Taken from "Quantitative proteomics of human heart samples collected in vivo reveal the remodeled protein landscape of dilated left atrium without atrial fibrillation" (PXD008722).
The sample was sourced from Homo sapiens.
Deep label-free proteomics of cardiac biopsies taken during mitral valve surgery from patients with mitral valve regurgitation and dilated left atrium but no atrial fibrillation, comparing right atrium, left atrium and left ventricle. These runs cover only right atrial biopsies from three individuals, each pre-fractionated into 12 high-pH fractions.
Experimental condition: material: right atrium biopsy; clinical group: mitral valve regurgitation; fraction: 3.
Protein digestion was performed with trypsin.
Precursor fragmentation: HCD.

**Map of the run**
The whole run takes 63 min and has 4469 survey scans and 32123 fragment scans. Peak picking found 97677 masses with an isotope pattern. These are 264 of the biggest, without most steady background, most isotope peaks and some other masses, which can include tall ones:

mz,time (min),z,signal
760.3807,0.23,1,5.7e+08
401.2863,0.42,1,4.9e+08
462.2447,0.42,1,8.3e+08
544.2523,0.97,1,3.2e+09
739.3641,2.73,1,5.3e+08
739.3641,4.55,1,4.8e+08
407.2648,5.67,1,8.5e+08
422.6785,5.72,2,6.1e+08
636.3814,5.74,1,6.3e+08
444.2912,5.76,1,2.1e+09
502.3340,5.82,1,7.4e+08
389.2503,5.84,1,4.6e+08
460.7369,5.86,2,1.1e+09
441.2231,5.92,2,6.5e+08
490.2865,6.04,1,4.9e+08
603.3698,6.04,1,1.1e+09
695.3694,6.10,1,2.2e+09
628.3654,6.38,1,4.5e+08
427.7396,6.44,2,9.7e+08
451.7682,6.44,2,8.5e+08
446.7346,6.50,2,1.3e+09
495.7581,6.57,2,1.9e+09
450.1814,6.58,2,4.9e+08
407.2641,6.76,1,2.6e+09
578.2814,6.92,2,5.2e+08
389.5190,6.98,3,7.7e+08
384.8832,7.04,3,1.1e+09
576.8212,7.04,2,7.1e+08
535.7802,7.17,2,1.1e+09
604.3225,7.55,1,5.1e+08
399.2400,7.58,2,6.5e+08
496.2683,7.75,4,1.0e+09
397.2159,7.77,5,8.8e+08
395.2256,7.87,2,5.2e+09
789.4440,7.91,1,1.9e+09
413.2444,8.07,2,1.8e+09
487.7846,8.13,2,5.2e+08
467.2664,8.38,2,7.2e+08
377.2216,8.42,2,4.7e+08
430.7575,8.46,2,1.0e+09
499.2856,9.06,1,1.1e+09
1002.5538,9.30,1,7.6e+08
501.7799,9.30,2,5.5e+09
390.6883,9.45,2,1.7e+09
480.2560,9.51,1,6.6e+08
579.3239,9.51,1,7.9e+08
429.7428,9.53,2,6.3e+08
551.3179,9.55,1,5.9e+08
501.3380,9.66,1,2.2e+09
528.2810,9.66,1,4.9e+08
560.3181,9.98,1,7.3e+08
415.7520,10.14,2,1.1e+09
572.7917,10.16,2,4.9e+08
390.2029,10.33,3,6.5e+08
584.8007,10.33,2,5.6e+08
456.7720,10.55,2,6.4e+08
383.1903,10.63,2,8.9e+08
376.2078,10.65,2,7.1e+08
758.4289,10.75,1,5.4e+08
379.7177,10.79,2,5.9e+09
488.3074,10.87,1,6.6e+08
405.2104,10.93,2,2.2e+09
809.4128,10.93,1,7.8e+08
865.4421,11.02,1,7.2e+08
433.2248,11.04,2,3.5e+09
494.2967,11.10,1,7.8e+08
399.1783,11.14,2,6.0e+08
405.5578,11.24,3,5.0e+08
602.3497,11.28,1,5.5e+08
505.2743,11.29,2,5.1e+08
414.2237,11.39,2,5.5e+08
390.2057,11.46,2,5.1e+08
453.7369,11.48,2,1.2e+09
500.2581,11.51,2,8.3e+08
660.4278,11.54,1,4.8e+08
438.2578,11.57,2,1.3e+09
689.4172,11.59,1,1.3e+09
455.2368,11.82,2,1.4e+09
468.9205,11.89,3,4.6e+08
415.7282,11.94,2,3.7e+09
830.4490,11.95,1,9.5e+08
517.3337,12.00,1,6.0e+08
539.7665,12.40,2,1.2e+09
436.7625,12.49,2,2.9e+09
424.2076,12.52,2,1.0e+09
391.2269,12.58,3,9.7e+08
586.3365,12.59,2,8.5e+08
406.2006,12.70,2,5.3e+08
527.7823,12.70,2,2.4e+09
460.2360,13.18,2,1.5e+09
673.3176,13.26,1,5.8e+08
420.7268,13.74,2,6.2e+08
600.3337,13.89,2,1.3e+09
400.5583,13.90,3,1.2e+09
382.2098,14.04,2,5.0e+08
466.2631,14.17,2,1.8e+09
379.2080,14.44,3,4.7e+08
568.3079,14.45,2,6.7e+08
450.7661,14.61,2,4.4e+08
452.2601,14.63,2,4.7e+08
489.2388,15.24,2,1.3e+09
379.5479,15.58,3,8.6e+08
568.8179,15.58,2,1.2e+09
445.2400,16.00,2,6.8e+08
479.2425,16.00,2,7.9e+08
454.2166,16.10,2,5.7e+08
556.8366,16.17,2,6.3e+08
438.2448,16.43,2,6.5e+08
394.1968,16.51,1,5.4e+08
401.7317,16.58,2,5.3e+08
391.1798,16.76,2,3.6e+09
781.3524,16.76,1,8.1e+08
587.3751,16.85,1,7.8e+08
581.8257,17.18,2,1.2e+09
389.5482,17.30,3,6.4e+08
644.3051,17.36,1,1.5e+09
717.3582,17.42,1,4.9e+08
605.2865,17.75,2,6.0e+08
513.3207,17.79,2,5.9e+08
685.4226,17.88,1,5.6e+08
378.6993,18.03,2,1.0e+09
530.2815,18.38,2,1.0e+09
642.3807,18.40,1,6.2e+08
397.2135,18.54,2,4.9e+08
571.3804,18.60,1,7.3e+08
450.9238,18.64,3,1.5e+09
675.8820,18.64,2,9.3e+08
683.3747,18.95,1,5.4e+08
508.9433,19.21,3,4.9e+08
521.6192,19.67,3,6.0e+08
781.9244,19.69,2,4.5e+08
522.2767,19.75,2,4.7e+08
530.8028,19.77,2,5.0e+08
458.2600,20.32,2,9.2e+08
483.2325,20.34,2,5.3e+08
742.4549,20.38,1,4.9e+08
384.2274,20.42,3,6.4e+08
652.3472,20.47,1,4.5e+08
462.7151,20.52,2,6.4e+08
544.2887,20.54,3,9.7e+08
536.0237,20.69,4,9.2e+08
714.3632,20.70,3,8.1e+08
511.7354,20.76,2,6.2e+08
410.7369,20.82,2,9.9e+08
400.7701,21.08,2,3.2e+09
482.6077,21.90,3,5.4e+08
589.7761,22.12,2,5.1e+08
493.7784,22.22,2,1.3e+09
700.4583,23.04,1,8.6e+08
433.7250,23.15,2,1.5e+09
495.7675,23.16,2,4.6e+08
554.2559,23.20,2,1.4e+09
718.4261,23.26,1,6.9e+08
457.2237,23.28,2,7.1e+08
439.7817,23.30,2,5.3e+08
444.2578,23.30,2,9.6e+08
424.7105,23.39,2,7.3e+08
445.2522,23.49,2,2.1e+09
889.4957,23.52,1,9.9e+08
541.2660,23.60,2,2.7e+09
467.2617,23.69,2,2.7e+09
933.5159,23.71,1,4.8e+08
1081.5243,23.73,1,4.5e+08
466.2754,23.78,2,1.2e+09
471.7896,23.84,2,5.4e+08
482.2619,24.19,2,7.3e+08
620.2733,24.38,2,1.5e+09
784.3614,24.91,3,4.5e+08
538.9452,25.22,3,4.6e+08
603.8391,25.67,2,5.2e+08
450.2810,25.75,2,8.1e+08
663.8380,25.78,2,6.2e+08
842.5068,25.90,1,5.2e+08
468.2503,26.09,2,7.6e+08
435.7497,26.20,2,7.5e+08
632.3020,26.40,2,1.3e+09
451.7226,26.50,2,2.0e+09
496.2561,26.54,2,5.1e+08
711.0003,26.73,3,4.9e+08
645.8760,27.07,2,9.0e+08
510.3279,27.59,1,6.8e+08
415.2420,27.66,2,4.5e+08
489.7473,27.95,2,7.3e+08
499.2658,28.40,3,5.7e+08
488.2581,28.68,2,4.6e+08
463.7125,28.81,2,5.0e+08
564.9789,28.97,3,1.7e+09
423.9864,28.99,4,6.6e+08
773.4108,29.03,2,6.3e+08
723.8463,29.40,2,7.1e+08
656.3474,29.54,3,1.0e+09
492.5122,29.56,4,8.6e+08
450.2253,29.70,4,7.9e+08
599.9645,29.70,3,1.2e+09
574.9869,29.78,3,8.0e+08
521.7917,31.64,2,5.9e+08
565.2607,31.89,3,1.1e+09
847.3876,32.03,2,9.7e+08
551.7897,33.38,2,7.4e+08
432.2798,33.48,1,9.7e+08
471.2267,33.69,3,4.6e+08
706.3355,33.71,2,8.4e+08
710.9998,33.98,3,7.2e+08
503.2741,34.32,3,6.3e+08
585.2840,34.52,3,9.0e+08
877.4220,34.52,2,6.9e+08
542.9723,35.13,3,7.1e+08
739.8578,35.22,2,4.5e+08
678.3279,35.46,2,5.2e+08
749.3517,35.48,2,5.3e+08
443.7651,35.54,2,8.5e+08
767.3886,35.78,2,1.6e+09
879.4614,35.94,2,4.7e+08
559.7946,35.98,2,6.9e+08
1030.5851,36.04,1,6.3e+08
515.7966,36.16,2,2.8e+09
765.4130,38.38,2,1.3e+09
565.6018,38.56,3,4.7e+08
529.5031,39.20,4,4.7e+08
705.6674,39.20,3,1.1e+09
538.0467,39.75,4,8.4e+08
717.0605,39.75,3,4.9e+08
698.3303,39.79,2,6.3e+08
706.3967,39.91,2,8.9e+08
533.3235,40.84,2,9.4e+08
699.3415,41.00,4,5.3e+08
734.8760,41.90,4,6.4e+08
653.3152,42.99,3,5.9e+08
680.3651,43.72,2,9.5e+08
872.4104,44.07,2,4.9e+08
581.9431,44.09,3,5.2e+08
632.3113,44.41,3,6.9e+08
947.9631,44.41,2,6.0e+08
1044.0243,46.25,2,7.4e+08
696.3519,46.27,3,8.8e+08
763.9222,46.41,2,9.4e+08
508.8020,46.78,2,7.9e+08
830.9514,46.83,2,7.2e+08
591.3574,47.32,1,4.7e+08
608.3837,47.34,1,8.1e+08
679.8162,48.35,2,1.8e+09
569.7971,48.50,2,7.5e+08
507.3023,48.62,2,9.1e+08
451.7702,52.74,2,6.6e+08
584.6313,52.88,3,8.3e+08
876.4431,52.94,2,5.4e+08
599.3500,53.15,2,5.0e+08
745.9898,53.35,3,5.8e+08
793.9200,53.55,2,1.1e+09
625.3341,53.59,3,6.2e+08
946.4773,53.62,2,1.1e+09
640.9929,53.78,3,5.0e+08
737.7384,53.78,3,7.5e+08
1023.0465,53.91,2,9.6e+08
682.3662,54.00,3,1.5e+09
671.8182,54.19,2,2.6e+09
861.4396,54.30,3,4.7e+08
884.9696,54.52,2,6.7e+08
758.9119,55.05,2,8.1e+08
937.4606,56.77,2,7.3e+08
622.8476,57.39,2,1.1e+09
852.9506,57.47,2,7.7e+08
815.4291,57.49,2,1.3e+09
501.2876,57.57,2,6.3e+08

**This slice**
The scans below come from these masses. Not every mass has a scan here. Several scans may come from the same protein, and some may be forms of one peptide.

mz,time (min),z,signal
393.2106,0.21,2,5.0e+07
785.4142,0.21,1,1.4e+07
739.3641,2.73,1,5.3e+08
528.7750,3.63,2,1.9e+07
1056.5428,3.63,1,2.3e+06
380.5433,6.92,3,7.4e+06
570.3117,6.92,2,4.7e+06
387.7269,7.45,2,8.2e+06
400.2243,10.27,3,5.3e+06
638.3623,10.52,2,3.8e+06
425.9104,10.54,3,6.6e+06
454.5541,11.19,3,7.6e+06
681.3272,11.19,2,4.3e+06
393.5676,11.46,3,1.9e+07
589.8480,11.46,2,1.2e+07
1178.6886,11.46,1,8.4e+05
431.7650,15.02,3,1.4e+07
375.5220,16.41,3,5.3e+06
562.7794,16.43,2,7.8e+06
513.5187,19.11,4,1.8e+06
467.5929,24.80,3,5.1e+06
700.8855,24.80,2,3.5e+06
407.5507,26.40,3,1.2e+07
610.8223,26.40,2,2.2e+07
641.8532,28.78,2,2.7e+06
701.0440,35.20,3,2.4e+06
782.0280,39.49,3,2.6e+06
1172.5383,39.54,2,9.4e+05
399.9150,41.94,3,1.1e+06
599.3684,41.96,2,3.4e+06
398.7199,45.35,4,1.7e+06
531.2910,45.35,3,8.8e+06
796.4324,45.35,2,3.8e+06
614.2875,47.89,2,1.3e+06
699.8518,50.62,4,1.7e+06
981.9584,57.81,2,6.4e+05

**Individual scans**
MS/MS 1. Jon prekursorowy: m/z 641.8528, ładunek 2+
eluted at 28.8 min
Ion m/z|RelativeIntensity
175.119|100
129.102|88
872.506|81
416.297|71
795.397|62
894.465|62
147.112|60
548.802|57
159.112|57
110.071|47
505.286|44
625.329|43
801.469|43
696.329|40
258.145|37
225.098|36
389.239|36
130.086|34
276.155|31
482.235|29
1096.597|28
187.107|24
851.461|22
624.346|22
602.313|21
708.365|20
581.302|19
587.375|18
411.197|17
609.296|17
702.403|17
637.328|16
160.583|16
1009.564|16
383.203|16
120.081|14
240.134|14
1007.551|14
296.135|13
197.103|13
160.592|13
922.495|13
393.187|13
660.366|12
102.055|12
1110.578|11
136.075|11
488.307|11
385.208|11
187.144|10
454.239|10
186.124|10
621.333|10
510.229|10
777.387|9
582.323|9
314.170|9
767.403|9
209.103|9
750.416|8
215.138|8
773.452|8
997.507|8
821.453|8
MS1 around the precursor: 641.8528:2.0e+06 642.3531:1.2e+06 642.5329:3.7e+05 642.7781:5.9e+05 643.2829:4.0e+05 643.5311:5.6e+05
Interpreted peaks:
- immonium E, 102.06
- immonium H, 110.07
- y1-H2O, 129.10
- y1-NH3, 130.09
- y1, 147.11
- a2, 159.11
- b2, 187.11
- int. SH-CO, 197.10
- int. HA, 209.10
- int. SH, 225.10
- y2-H2O, 258.15
- y2, 276.16
- int. SHA, 296.14
- int. VDV, 314.17
- a4, 383.20
- int. AVDV, 385.21
- y3, 389.24
- b4-H2O, 393.19
- b4, 411.20
- a5, 454.24
- b5, 482.24
- y4, 488.31
- y9 2+, 505.29
- y10 2+, 548.80
- b6, 581.30
- y5, 587.38
- b7, 696.33
- y6, 702.40
- a8, 767.40
- b8-H2O, 777.39
- b8, 795.40
- y7, 801.47
- y8, 872.51
- b9, 894.47
- b10, 1007.55
- y9, 1009.56
- y10, 1096.60
Candidate peptides:
#1 SVSHAVDVVLEK | 0.99

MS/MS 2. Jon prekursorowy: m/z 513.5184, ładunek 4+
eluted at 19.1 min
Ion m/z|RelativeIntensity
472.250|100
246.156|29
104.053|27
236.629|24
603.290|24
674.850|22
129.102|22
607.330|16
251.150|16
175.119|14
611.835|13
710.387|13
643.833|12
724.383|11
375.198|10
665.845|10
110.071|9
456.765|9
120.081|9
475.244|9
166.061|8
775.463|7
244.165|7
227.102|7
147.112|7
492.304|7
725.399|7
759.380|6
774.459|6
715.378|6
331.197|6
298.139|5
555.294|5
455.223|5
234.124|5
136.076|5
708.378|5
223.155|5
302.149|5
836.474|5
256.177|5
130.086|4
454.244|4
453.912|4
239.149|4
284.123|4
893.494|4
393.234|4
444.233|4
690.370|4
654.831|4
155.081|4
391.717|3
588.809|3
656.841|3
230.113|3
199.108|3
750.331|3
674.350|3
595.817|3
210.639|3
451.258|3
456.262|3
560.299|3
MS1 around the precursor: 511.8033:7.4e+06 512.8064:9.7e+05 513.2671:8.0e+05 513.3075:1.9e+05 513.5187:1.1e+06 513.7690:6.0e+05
Interpreted peaks:
- immonium M, 104.05
- immonium H, 110.07
- b2-NH3 2+, 120.08
- int. GP, 155.08
- y1, 175.12
- int. PE-CO, 199.11
- int. PE, 227.10
- int. ATG, 230.11
- y4 2+, 236.63
- b2-NH3, 239.15
- y2, 246.16
- b2, 256.18
- int. GPE, 284.12
- int. PEA, 298.14
- y5 2+, 302.15
- y3, 375.20
- b3, 393.23
- y4-H2O, 454.24
- y4-NH3, 455.22
- y4, 472.25
- b4, 492.30
- b10 2+, 560.30
- b11 2+, 595.82
- y5, 603.29
- b5, 607.33
- b13-H2O 2+, 665.85
- b13 2+, 674.85
- b6-H2O, 690.37
- b6, 708.38
- b14-H2O 2+, 715.38
- b14 2+, 724.38
- y7, 759.38
- b7, 836.47
- b8, 893.49
Candidate peptides:
#1 VRHVDTKGPEATGVMPEAR at M+1 | 0.99

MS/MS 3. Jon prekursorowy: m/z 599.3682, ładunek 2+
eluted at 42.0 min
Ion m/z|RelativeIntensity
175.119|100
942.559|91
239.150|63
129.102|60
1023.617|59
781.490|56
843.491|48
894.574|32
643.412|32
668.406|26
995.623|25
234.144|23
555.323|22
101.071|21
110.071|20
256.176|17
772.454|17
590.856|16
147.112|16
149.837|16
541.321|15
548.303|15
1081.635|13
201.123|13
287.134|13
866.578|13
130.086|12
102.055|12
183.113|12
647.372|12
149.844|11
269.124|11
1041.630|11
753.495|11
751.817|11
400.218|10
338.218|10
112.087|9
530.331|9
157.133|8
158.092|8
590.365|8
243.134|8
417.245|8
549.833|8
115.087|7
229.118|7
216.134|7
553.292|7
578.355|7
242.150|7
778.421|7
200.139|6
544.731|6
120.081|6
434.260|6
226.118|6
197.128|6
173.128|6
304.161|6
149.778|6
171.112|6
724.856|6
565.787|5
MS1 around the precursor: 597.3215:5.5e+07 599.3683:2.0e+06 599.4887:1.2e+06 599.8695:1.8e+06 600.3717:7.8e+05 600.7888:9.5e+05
Interpreted peaks:
- immonium E, 102.06
- immonium R-NH3, 112.09
- y1-NH3, 158.09
- int. VA, 171.11
- y1, 175.12
- b2-NH3, 239.15
- int. EL, 243.13
- b2, 256.18
- y2-NH3, 287.13
- y2, 304.16
- b3-NH3, 338.22
- y3-NH3, 400.22
- y3, 417.25
- y4, 530.33
- y9-NH3 2+, 541.32
- y9 2+, 549.83
- b5, 555.32
- precursor-H2O 2+, 590.37
- precursor-NH3 2+, 590.86
- y5, 643.41
- b6, 668.41
- a7, 753.50
- y6, 772.45
- b7, 781.49
- y7, 843.49
- a8, 866.58
- b8, 894.57
- y8, 942.56
- a9, 995.62
- b9, 1023.62
- y9-NH3, 1081.64
Candidate peptides:
#1 VRVAELLLER | 0.99

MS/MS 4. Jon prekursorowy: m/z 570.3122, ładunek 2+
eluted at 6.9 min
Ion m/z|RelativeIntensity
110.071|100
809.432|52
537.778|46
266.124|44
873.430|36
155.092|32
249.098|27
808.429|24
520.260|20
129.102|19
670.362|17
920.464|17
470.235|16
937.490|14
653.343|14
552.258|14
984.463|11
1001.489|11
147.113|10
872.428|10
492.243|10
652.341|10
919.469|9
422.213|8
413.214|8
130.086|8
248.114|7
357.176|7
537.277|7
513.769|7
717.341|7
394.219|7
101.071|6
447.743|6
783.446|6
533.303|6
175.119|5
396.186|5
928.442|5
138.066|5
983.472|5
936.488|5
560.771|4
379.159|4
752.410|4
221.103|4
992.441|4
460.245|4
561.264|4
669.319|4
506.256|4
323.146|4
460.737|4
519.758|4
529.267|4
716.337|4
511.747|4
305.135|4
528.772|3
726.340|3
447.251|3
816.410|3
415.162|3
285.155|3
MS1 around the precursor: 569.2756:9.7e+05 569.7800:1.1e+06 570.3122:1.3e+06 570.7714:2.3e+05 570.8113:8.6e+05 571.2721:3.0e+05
Interpreted peaks:
- immonium Q, 101.07
- immonium H, 110.07
- y1, 175.12
- b3, 357.18
- y7-H2O 2+, 447.25
- y7-NH3 2+, 447.74
- y8 2+, 513.77
- y4, 533.30
- y5, 670.36
- y6, 783.45
Candidate peptides:
#1 LDQIHETKR | 0.99

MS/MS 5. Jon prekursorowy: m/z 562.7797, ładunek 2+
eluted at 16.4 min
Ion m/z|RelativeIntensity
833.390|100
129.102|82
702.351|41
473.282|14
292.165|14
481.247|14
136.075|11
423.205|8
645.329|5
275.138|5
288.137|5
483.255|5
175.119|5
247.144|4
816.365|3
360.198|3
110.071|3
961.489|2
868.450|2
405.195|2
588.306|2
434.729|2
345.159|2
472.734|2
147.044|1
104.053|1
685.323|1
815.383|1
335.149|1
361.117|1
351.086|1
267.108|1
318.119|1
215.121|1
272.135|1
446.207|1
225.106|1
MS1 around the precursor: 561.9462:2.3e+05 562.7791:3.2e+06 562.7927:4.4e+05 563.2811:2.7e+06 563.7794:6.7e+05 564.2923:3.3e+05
Interpreted peaks:
- immonium M, 104.05
- immonium Y, 136.08
- y1, 175.12
- y2-NH3, 272.14
- b2-NH3, 275.14
- b2, 292.17
- y3, 360.20
- int. MGGD, 361.12
- b3-H2O, 405.20
- b3, 423.21
- y9-NH3 2+, 472.73
- y4, 473.28
- y9 2+, 481.25
- y5, 588.31
- y6, 645.33
- y7-NH3, 685.32
- y7, 702.35
- y8-H2O, 815.38
- y8-NH3, 816.37
- y8, 833.39
- y9, 961.49
Candidate peptides:
#1 YKMGGDIANR | 0.99

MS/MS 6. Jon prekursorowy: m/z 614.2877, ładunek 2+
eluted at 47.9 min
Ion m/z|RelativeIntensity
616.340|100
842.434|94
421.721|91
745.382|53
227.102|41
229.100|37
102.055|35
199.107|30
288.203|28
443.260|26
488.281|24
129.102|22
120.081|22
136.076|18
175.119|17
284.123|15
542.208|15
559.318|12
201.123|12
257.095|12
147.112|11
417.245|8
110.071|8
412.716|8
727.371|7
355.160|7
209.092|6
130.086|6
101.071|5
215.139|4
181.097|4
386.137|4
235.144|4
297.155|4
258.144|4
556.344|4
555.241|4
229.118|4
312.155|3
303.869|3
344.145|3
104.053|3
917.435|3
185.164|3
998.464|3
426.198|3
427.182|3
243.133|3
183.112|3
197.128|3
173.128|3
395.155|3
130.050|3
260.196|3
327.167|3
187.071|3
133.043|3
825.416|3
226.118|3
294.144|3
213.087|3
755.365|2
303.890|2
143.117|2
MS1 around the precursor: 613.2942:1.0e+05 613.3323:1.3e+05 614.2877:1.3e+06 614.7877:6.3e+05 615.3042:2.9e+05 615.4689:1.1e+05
Interpreted peaks:
- immonium E, 102.06
- y1, 175.12
- int. EG, 187.07
- int. EP-CO, 199.11
- int. EP-H2O, 209.09
- int. LE-CO, 215.14
- int. EP, 227.10
- a2, 229.10
- int. LE, 243.13
- b2, 257.10
- int. PEG, 284.12
- y2, 288.20
- int. PEGA, 355.16
- b3, 386.14
- y8-H2O 2+, 412.72
- y3, 417.25
- y8 2+, 421.72
- int. PEGAA, 426.20
- y4, 488.28
- int. PEGAAE, 555.24
- y5, 559.32
- y6, 616.34
- y7-H2O, 727.37
- y7, 745.38
- y8-NH3, 825.42
- y8, 842.43
Candidate peptides:
#1 C[Pyro-carbamidomethyl]LEPEGAAELR | 0.75

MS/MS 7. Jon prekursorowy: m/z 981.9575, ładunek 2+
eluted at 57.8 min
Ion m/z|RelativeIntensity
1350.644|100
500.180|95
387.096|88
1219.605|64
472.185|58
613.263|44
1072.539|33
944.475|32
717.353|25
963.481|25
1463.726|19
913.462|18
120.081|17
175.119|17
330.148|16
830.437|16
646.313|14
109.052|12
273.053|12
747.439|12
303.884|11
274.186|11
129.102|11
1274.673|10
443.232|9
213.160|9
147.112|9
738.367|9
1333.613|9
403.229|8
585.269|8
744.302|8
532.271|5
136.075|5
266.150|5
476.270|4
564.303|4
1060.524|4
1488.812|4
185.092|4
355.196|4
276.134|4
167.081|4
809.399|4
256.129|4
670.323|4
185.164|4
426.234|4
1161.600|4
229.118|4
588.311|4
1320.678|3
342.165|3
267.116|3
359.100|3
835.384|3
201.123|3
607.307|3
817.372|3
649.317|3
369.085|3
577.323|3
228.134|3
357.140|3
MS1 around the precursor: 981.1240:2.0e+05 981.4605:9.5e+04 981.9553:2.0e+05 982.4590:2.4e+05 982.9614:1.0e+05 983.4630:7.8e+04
Interpreted peaks:
- immonium F, 120.08
- y1, 175.12
- int. EV-CO, 201.12
- int. NL, 228.13
- int. EV, 229.12
- b2, 273.05
- y2, 274.19
- int. FQ, 276.13
- a3, 359.10
- b3-H2O, 369.09
- b3, 387.10
- y3, 403.23
- a4, 472.19
- b4, 500.18
- y4, 532.27
- a5, 585.27
- b5, 613.26
- y5, 646.31
- y6, 717.35
- b6, 744.30
- y7, 830.44
- y8, 944.48
- y9, 1072.54
- y10, 1219.61
- y11-NH3, 1333.61
- y11, 1350.64
- y12, 1463.73
Candidate peptides:
#1 C[Pyro-carbamidomethyl]ENLIMFQNLANEEVR | 0.75

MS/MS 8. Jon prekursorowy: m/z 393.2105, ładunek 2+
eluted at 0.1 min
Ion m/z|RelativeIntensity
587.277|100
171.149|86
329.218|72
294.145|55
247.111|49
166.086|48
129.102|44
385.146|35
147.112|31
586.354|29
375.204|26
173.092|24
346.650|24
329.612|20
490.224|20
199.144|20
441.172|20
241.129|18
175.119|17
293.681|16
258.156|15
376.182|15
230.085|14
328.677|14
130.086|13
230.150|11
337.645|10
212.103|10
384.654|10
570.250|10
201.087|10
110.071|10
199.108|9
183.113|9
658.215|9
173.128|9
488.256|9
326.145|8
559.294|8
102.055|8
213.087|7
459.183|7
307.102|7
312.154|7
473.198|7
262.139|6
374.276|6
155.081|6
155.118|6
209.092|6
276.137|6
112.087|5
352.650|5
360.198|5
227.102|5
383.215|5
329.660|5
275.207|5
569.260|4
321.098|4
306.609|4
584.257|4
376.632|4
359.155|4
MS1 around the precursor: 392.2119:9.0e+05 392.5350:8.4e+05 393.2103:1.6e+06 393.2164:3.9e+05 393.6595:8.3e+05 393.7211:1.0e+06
Interpreted peaks:
- y1-H2O, 129.10
- y1-NH3, 130.09
- y1, 147.11
- a2, 171.15
- b2, 199.14
- y2, 262.14
- y5 2+, 294.15
- int. PNN, 326.15
- y3-NH3, 359.16
- y3, 376.18
- int. PNND, 441.17
- y4-NH3, 473.20
- y4, 490.22
- y5-NH3, 570.25
- y5, 587.28
Candidate peptides:
#1 VVPNNDK | 0.99

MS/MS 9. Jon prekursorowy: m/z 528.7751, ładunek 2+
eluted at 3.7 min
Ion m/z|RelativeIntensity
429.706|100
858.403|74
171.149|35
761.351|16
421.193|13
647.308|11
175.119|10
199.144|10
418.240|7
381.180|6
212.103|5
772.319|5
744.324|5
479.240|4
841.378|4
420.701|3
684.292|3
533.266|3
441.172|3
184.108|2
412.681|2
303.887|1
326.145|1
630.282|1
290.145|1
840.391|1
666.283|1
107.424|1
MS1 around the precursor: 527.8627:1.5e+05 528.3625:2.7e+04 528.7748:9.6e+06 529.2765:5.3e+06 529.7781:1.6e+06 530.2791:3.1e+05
Relative to scan 8, this peptide measures about 271.13 Da heavier. Recurring here: scan 8's b2. Moved by the same mass: that scan's y1 to 418.24 (y3 here), y2 to 533.27 (y4 here), y3 to 647.31 (y5 here), y4 to 761.35 (y6 here), y5 to 858.40 (y7 here).
Interpreted peaks:
- a2, 171.15
- y1, 175.12
- int. PN-CO, 184.11
- b2, 199.14
- int. PN, 212.10
- y2, 290.15
- int. PNN, 326.15
- y6 2+, 381.18
- y3, 418.24
- y7-H2O 2+, 420.70
- y7-NH3 2+, 421.19
- y7 2+, 429.71
- int. PNND, 441.17
- y8 2+, 479.24
- y4, 533.27
- y5-NH3, 630.28
- y5, 647.31
- int. PNNDKD, 684.29
- y6-NH3, 744.32
- y6, 761.35
- y7-H2O, 840.39
- y7-NH3, 841.38
- y7, 858.40
Candidate peptides:
#1 VVPNNDKDR | 0.99

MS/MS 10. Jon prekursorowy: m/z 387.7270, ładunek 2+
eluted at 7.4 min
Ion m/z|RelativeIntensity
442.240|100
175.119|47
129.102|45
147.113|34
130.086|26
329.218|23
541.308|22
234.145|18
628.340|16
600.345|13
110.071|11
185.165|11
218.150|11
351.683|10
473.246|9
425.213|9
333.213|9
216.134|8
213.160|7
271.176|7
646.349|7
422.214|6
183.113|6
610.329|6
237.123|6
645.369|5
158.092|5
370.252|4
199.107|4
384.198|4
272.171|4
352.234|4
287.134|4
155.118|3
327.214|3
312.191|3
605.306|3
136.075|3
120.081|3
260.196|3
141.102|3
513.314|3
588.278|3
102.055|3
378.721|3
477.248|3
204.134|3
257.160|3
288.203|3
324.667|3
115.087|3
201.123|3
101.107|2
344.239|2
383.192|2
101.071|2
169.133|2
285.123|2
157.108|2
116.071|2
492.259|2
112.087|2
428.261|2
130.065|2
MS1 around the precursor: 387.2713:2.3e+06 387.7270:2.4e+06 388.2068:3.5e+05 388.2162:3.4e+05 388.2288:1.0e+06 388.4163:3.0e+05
Interpreted peaks:
- immonium K, 101.11
- immonium R-NH3, 112.09
- y1-H2O, 129.10
- y1-NH3, 130.09
- y1, 147.11
- y2-H2O, 216.13
- y2, 234.15
- b3, 327.21
- y3, 333.21
- precursor-H2O 2+, 378.72
- b4-NH3, 425.21
- b4, 442.24
- a5, 513.31
- b5, 541.31
- a6, 600.35
- b6-H2O, 610.33
- b6, 628.34
Candidate peptides:
#1 RGLDVSK | 0.95

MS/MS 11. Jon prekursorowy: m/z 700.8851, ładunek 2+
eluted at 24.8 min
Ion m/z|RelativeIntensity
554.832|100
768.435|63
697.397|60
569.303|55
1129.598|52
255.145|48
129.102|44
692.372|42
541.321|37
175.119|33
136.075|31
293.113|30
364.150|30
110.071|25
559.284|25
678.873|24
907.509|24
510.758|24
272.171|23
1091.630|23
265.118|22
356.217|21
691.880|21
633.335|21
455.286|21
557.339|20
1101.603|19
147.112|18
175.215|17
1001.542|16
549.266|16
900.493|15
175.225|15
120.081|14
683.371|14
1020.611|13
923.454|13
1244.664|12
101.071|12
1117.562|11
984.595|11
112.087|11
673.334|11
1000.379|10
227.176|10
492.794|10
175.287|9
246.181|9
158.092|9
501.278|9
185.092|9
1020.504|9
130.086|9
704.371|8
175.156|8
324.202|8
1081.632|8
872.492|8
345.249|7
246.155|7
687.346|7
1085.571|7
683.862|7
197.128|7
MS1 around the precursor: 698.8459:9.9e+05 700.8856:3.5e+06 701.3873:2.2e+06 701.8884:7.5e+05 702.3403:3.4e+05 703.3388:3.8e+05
Interpreted peaks:
- immonium Q, 101.07
- immonium R-NH3, 112.09
- immonium Y, 136.08
- y1-NH3, 158.09
- y1, 175.12
- int. PV, 197.13
- y2-NH3, 255.15
- a2, 265.12
- y2, 272.17
- b2, 293.11
- b3, 364.15
- y4, 501.28
- y10 2+, 554.83
- b5, 633.34
- b6-NH3, 687.35
- precursor-H2O 2+, 691.88
- precursor-NH3 2+, 692.37
- y6, 697.40
- b6, 704.37
- y7, 768.44
- a8, 872.49
- b8, 900.49
- y8-NH3, 907.51
- b9, 1001.54
- y10-NH3, 1091.63
- a10, 1101.60
- b10, 1129.60
Candidate peptides:
#1 YEALRAPVTQPR | 0.99

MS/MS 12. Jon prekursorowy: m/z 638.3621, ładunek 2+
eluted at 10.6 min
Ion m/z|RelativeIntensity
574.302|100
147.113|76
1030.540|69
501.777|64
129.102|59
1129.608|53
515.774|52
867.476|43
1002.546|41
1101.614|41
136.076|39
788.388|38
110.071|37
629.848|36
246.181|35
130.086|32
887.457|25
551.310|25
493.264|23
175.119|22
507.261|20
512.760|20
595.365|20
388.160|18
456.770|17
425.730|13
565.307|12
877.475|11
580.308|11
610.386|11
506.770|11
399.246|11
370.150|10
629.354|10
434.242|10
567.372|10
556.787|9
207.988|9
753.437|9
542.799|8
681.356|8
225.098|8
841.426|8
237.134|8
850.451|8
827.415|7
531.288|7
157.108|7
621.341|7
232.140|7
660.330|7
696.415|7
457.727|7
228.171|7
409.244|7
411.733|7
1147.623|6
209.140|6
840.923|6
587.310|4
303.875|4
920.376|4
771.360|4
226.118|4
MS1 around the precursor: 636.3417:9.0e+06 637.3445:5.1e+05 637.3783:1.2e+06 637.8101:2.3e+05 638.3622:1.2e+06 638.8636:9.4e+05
Interpreted peaks:
- y1-H2O, 129.10
- y1-NH3, 130.09
- immonium Y, 136.08
- y1, 147.11
- y2-H2O, 228.17
- y2, 246.18
- b3, 399.25
- y3, 409.24
- b8-NH3 2+, 425.73
- b8 2+, 434.24
- b9-H2O 2+, 506.77
- b9-NH3 2+, 507.26
- b9 2+, 515.77
- y10-H2O 2+, 551.31
- b10 2+, 565.31
- a5, 567.37
- y5, 580.31
- b5, 595.37
- precursor-H2O 2+, 629.35
- precursor-NH3 2+, 629.85
- y6, 681.36
- b6, 696.42
- b7, 753.44
- b8-NH3, 850.45
- b8, 867.48
- y8, 877.48
- a9, 1002.55
- b9, 1030.54
- a10, 1101.61
- b10, 1129.61
Candidate peptides:
#1 RKNPVTGNYVK | 0.99

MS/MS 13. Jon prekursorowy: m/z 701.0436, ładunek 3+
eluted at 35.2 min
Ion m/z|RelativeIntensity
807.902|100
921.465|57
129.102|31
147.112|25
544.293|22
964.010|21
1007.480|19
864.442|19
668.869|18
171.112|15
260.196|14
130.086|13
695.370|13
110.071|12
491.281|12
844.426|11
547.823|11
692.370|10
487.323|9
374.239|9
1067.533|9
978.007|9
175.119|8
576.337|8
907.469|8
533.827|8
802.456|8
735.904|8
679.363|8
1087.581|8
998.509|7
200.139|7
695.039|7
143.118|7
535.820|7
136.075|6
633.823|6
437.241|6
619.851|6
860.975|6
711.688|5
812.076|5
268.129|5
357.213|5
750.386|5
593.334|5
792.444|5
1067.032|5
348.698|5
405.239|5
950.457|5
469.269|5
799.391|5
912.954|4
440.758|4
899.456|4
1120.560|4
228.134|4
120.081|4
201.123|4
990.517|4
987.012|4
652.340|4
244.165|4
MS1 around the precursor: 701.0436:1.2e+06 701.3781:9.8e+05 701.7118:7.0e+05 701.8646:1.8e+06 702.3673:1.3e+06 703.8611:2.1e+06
Interpreted peaks:
- y1-H2O, 129.10
- y1-NH3, 130.09
- int. IG-CO, 143.12
- y1, 147.11
- int. IG, 171.11
- int. LN-CO, 200.14
- int. SI, 201.12
- int. LN, 228.13
- y4 2+, 244.17
- y2, 260.20
- b6 2+, 348.70
- y3-NH3, 357.21
- y3, 374.24
- b7 2+, 405.24
- b8 2+, 440.76
- y4, 487.32
- b9 2+, 491.28
- b10 2+, 547.82
- b11 2+, 576.34
- b12 2+, 619.85
- b6-NH3, 679.36
- precursor-H2O 3+, 695.04
- precursor-NH3 3+, 695.37
- b14 2+, 750.39
- b7-NH3, 792.44
- b15-NH3 2+, 799.39
- b15 2+, 807.90
- b16 2+, 864.44
- b17-NH3 2+, 912.95
- b17 2+, 921.47
- y8, 950.46
- y18-H2O 2+, 964.01
- b18 2+, 978.01
- y9, 1007.48
- y10, 1120.56
Candidate peptides:
#1 RRQAPSIATIGSTC[Carbamidomethyl]DLNLK | 0.99

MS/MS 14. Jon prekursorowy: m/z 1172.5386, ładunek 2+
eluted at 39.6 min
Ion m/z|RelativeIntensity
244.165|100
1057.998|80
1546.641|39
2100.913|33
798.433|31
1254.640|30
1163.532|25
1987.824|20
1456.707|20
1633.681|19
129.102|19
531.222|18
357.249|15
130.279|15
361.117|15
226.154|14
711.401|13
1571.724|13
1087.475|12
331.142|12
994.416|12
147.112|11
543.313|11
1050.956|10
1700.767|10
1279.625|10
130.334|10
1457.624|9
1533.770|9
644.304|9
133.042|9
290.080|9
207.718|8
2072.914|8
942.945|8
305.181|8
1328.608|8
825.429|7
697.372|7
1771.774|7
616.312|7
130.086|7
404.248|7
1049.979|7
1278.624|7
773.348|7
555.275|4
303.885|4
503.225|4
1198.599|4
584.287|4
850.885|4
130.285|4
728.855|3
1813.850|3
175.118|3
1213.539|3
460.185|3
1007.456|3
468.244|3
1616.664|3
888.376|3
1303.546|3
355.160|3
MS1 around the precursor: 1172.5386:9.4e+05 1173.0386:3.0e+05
Interpreted peaks:
- y1-H2O, 129.10
- y1-NH3, 130.09
- immonium C(cam), 133.04
- y1, 147.11
- y2-H2O, 226.15
- y2, 244.17
- int. C[Carbamidomethyl]E, 290.08
- b3, 331.14
- int. PAGE, 355.16
- y3, 357.25
- int. C[Carbamidomethyl]EA, 361.12
- b4, 460.19
- int. PAGEL, 468.24
- a5, 503.23
- b5, 531.22
- y5, 543.31
- a6, 616.31
- b6, 644.30
- y7, 711.40
- y14 2+, 728.86
- b7, 773.35
- y8, 798.43
- y16 2+, 850.89
- b8, 888.38
- y18 2+, 942.95
- b19 2+, 994.42
- b20 2+, 1050.96
- y20 2+, 1087.48
- precursor-H2O 2+, 1163.53
- y12, 1254.64
- b12, 1303.55
- y14, 1456.71
- b14, 1546.64
- y15, 1571.72
- b15, 1633.68
- y16, 1700.77
- y17, 1813.85
- b19, 1987.82
- a20, 2072.91
- b20, 2100.91
Candidate peptides:
#1 GIC[Carbamidomethyl]EALEDSDGRQDSPAGELPK | 0.99

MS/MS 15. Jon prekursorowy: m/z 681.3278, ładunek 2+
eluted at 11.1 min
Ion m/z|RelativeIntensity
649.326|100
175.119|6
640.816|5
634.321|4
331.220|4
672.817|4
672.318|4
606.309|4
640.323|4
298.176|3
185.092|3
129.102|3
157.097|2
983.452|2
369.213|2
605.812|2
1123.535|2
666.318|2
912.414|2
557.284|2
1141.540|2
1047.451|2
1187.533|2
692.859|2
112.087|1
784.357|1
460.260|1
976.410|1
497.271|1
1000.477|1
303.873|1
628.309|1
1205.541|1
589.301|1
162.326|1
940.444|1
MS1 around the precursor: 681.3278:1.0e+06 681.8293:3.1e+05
Interpreted peaks:
- immonium R-NH3, 112.09
- a2, 157.10
- y1, 175.12
- b2, 185.09
- b3, 298.18
- y2, 331.22
- b4, 369.21
- y3, 460.26
- b5, 497.27
- y4, 589.30
- precursor-CH4SO 2+, 649.33
- precursor-H2O 2+, 672.32
- precursor-NH3 2+, 672.82
- y7-NH3, 976.41
- y8-CH4SO, 1000.48
- y8-NH3, 1047.45
- b10-CH4SO, 1123.54
- b10, 1187.53
Candidate peptides:
#1 SPLAQM[Oxidation]EEERR | 0.99

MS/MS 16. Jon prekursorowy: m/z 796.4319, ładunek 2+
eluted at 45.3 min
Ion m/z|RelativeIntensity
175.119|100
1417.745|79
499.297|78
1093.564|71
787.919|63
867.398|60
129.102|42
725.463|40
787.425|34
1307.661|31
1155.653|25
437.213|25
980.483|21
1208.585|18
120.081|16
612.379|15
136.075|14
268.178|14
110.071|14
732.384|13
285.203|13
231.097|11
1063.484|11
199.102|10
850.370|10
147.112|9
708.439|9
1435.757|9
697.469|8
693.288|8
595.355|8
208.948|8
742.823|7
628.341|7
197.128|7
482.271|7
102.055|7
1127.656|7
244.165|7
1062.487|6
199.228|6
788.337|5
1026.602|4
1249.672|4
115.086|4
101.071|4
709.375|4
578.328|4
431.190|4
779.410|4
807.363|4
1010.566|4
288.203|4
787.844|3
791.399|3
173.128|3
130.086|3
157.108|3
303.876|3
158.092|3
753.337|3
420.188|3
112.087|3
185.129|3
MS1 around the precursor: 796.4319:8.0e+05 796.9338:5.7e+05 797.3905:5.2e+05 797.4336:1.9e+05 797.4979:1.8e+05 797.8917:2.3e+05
Interpreted peaks:
- immonium E, 102.06
- immonium R-NH3, 112.09
- immonium F, 120.08
- y1-H2O, 157.11
- y1-NH3, 158.09
- y1, 175.12
- b2-NH3, 268.18
- b2, 285.20
- y3-NH3, 420.19
- int. PGFE, 431.19
- y3, 437.21
- b4-NH3, 482.27
- b4, 499.30
- b10 2+, 578.33
- b5-NH3, 595.36
- b5, 612.38
- int. PGFEFD, 693.29
- a6, 697.47
- b6-NH3, 708.44
- b12 2+, 709.38
- b6, 725.46
- y12 2+, 732.38
- precursor-H2O 2+, 787.43
- precursor-NH3 2+, 787.92
- y7-NH3, 850.37
- y7, 867.40
- y8, 980.48
- b9, 1026.60
- y9, 1093.56
- a10, 1127.66
- b10, 1155.65
- y10, 1208.59
- y11, 1307.66
- b12, 1417.75
Candidate peptides:
#1 KRVDIIPGFEFDR | 0.99

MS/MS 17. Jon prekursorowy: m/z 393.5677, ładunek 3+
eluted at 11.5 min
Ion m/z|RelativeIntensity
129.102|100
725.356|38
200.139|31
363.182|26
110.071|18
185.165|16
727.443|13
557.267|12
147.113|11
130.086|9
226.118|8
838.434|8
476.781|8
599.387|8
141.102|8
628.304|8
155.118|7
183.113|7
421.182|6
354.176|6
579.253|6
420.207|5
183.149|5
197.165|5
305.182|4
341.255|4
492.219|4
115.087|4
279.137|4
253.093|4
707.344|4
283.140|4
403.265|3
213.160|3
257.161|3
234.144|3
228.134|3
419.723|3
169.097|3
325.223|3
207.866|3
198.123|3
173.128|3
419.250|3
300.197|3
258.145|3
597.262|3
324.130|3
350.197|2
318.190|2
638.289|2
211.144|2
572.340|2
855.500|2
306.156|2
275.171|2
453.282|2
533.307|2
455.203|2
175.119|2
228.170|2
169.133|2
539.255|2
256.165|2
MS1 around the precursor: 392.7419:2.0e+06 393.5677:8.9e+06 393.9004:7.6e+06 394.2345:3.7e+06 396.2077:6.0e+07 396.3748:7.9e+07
Interpreted peaks:
- immonium H, 110.07
- y1-H2O, 129.10
- y1-NH3, 130.09
- y1, 147.11
- y2, 234.14
- y5 2+, 279.14
- y3, 305.18
- int. PAH, 306.16
- int. AHD, 324.13
- b3, 341.26
- y7-H2O 2+, 354.18
- y7 2+, 363.18
- y8 2+, 419.72
- y4, 420.21
- int. PAHD, 421.18
- int. PAHDA, 492.22
- y10 2+, 533.31
- y5-H2O, 539.26
- y5, 557.27
- int. PAHDAS, 579.25
- y6, 628.30
- y7-H2O, 707.34
- y7, 725.36
- y8, 838.43
Candidate peptides:
#1 IKVLPAHDASK | 0.98

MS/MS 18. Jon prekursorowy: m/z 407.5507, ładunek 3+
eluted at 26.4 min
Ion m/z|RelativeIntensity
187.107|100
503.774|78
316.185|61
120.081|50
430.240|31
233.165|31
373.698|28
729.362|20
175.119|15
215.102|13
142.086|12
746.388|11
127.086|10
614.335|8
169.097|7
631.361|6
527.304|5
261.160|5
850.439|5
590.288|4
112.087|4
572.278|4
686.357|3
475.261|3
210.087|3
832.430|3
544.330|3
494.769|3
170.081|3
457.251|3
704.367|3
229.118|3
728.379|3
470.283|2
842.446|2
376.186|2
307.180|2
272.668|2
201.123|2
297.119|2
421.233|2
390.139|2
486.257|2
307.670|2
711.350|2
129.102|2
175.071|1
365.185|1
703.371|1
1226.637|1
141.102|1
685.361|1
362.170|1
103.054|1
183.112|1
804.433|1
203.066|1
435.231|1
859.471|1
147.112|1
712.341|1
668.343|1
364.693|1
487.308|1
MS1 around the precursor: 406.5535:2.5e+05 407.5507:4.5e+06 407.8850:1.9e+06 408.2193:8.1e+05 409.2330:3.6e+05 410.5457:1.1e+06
Interpreted peaks:
- immonium R-NH3, 112.09
- immonium F, 120.08
- int. DS-CO, 175.07
- y1, 175.12
- a2, 187.11
- int. ID-CO, 201.12
- int. DS, 203.07
- b2, 215.10
- int. ID, 229.12
- int. FI-CO, 233.17
- int. FI, 261.16
- y5 2+, 272.67
- y6-H2O 2+, 307.18
- y6-NH3 2+, 307.67
- y6 2+, 316.19
- b3, 362.17
- y7-H2O 2+, 364.69
- y7-NH3 2+, 365.19
- y7 2+, 373.70
- int. FID, 376.19
- y8-H2O 2+, 421.23
- y8 2+, 430.24
- y4-NH3, 470.28
- y4, 487.31
- y9-H2O 2+, 494.77
- y9 2+, 503.77
- y5-NH3, 527.30
- y5, 544.33
- y6-NH3, 614.34
- y6, 631.36
- y7-H2O, 728.38
- y7-NH3, 729.36
- y7, 746.39
- y8-NH3, 842.45
- y8, 859.47
Candidate peptides:
#1 DVFIDSGGVRR | 0.99

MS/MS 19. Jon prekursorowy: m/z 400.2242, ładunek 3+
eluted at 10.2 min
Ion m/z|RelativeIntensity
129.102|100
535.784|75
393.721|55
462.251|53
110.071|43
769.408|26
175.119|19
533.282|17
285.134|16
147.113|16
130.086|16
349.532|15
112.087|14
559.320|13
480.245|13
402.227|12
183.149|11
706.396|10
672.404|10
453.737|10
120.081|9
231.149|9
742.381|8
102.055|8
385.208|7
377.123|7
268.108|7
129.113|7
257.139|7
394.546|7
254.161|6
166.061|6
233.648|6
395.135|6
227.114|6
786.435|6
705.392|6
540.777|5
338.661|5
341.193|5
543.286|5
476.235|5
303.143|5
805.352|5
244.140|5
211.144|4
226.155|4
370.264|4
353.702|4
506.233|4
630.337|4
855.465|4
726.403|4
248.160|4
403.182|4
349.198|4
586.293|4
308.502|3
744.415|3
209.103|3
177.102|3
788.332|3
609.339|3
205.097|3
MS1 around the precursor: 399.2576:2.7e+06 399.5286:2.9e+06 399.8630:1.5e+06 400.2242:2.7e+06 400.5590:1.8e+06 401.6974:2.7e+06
Interpreted peaks:
- immonium H, 110.07
- immonium R-NH3, 112.09
- immonium F, 120.08
- immonium R, 129.11
- y1, 175.12
- int. PR, 254.16
- int. FH-CO, 257.14
- int. FH, 285.13
- y7 3+, 308.50
- y6-NH3 2+, 385.21
- y6 2+, 393.72
- precursor-NH3 3+, 394.55
- y7-NH3 2+, 453.74
- y7 2+, 462.25
- y4, 533.28
- y8 2+, 535.78
- y6-NH3, 769.41
- y6, 786.44
Candidate peptides:
#1 KFHPRPNFR | 0.99

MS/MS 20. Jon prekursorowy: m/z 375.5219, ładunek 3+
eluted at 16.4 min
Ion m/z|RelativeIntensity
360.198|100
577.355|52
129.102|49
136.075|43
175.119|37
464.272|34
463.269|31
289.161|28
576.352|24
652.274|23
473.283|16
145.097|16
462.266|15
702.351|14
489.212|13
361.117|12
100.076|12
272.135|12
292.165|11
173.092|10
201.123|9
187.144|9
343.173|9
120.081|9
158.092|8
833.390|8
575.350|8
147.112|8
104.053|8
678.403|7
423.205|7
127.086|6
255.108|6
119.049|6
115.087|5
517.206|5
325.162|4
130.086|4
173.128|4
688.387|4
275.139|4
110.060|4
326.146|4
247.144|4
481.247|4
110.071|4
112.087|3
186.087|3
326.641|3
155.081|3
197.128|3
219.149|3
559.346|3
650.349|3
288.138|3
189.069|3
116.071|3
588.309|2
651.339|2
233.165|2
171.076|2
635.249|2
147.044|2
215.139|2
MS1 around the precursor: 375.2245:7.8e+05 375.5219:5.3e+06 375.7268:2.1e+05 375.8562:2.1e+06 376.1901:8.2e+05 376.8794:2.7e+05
The same neutral mass as scan 5, at another charge and at about the same time. Recurring here: that scan's b3, y1, y3, y4, y5, y7, y8 and y9 2+.
Interpreted peaks:
- immonium M, 104.05
- immonium R-NH3, 112.09
- immonium Y, 136.08
- y1-NH3, 158.09
- y1, 175.12
- int. AN, 186.09
- int. MG, 189.07
- y2-NH3, 272.14
- b2-NH3, 275.14
- y2, 289.16
- b2, 292.17
- b6 2+, 326.64
- y3-NH3, 343.17
- y3, 360.20
- int. MGGD, 361.12
- b3, 423.21
- y4, 473.28
- y9 2+, 481.25
- y5, 588.31
- b6-NH3, 635.25
- b6, 652.27
- y7, 702.35
- y8, 833.39
Candidate peptides:
#1 YKMGGDIANR | 0.99

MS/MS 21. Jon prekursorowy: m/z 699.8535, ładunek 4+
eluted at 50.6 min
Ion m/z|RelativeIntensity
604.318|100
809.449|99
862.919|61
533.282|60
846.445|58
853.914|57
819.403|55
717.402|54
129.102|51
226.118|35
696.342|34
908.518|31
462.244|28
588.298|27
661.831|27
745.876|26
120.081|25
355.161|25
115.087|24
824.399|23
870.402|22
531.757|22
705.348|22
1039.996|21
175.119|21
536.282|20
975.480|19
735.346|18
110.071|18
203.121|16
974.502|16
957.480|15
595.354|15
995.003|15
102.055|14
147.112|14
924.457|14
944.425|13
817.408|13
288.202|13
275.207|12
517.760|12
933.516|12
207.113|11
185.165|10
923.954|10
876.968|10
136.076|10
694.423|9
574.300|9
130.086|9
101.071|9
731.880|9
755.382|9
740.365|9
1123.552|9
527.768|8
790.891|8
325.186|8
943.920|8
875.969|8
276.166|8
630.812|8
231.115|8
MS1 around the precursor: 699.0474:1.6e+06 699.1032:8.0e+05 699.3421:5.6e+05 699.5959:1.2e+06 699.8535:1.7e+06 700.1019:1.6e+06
Interpreted peaks:
- immonium Q, 101.07
- immonium E, 102.06
- immonium H, 110.07
- immonium F, 120.08
- y1, 175.12
- int. PQ, 226.12
- y2, 276.17
- int. PQE, 355.16
- y3, 462.24
- y9-NH3 2+, 527.77
- b10 2+, 531.76
- y4, 533.28
- y9 2+, 536.28
- b11 2+, 588.30
- y5, 604.32
- b12 2+, 661.83
- y18 3+, 696.34
- b13 2+, 705.35
- y6, 717.40
- b14-H2O 2+, 745.88
- b15 2+, 819.40
- b8, 824.40
- y7, 846.45
- b16-H2O 2+, 853.91
- b16 2+, 862.92
- y8-NH3, 957.48
- y8, 974.50
- b18 2+, 975.48
- b19 2+, 1040.00
- b21-NH3 2+, 1123.55
Candidate peptides:
#1 TGTRHGVDTHLFSVESPQELAAWTR at M+1 | 0.99

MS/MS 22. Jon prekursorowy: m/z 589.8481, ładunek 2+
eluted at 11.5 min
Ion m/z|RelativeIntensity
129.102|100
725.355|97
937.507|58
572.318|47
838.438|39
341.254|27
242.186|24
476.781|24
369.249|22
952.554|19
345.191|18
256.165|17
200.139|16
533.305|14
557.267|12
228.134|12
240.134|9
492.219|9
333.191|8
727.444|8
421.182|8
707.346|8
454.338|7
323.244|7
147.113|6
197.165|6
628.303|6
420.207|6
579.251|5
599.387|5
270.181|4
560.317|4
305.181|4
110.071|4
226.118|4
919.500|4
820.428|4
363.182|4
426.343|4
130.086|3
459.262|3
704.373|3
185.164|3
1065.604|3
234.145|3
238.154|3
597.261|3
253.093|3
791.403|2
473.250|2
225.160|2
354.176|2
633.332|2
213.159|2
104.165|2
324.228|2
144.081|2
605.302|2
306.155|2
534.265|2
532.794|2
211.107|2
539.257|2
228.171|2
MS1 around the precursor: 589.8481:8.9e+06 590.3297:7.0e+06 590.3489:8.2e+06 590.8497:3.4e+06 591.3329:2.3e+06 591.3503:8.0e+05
The same neutral mass as scan 17, in a different charge state and at about the same time. Shared peaks include scan 17's y3, y4, y5, y6, y7, y7 2+, y8 and y10 2+.
Interpreted peaks:
- immonium H, 110.07
- y1-H2O, 129.10
- y1-NH3, 130.09
- y1, 147.11
- int. VL-CO, 185.16
- int. VL, 213.16
- b2-NH3, 225.16
- int. KV, 228.17
- y2, 234.15
- b2, 242.19
- int. HD, 253.09
- y3, 305.18
- int. PAH, 306.16
- b3-H2O, 323.24
- b3-NH3, 324.23
- b3, 341.25
- y7-H2O 2+, 354.18
- y7 2+, 363.18
- y4, 420.21
- int. PAHD, 421.18
- a4, 426.34
- b4, 454.34
- int. PAHDA, 492.22
- y10 2+, 533.31
- y5-H2O, 539.26
- y5, 557.27
- int. PAHDAS, 579.25
- y6, 628.30
- y7-H2O, 707.35
- y7, 725.36
- y8-H2O, 820.43
- y8, 838.44
- y9-H2O, 919.50
- y9, 937.51
- y10, 1065.60
Candidate peptides:
#1 IKVLPAHDASK | 0.99

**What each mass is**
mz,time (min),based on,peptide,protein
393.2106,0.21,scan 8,VVPNNDK,FLNC
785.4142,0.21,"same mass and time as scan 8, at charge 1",VVPNNDK,FLNC
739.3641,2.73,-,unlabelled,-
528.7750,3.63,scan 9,VVPNNDKDR,FLNC
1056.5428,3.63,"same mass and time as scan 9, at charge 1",VVPNNDKDR,FLNC
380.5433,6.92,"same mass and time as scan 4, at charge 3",LDQIHETKR,RABL3
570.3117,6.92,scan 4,LDQIHETKR,RABL3
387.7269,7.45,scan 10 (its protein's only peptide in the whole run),RGLDVSK,CORO6 (rests on one peptide)
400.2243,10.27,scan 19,KFHPRPNFR,FLNC
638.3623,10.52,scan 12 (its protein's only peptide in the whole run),RKNPVTGNYVK,PRKAA2 (rests on one peptide)
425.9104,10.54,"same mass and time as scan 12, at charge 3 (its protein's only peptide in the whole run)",RKNPVTGNYVK,PRKAA2 (rests on one peptide)
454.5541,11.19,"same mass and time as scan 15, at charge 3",SPLAQM[Oxidation]EEERR,SEPTIN7
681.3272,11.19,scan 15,SPLAQM[Oxidation]EEERR,SEPTIN7
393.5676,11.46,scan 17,IKVLPAHDASK,FLNC
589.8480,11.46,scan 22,IKVLPAHDASK,FLNC
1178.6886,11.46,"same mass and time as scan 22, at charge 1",IKVLPAHDASK,FLNC
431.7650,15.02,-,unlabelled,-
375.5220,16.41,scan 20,YKMGGDIANR,PA2G4
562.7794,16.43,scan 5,YKMGGDIANR,PA2G4
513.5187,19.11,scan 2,VRHVDTKGPEATGVMPEAR at M+1,EHBP1L1
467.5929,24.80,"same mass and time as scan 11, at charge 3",YEALRAPVTQPR,EHBP1L1
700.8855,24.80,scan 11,YEALRAPVTQPR,EHBP1L1
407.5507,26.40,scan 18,DVFIDSGGVRR,QNG1
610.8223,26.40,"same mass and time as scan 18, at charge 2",DVFIDSGGVRR,QNG1
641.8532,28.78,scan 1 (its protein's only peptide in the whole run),SVSHAVDVVLEK,PLIN5 (rests on one peptide)
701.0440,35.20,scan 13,RRQAPSIATIGSTC[Carbamidomethyl]DLNLK,FLNC
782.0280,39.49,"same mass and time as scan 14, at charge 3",GIC[Carbamidomethyl]EALEDSDGRQDSPAGELPK,MATN2
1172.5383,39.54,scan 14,GIC[Carbamidomethyl]EALEDSDGRQDSPAGELPK,MATN2
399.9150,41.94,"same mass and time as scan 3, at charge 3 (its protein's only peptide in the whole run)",VRVAELLLER,ANK1 (rests on one peptide)
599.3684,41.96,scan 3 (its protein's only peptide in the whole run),VRVAELLLER,ANK1 (rests on one peptide)
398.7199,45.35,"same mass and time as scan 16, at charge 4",KRVDIIPGFEFDR,RNPEP
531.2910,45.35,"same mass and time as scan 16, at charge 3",KRVDIIPGFEFDR,RNPEP
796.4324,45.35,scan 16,KRVDIIPGFEFDR,RNPEP
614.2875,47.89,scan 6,C[Pyro-carbamidomethyl]LEPEGAAELR (uncertain),"RNPEP, if the peptide is right"
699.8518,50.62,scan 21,TGTRHGVDTHLFSVESPQELAAWTR at M+1,SNTA1
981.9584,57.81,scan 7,C[Pyro-carbamidomethyl]ENLIMFQNLANEEVR (uncertain),"MATN2, if the peptide is right"

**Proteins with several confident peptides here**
- Scans 2 and 11: 2 peptides of EH domain-binding protein 1-like protein 1 (EHBP1L1, Q8N3D4). These scans cover residues 432-450 and 899-910 of its 1523 residues.
- Scans 8, 9, 13, 17, 19 and 22: 5 peptides of Filamin-C (FLNC, Q14315). These scans cover residues 85-93, 326-334, 1531-1541 and 2141-2159 of its 2725 residues.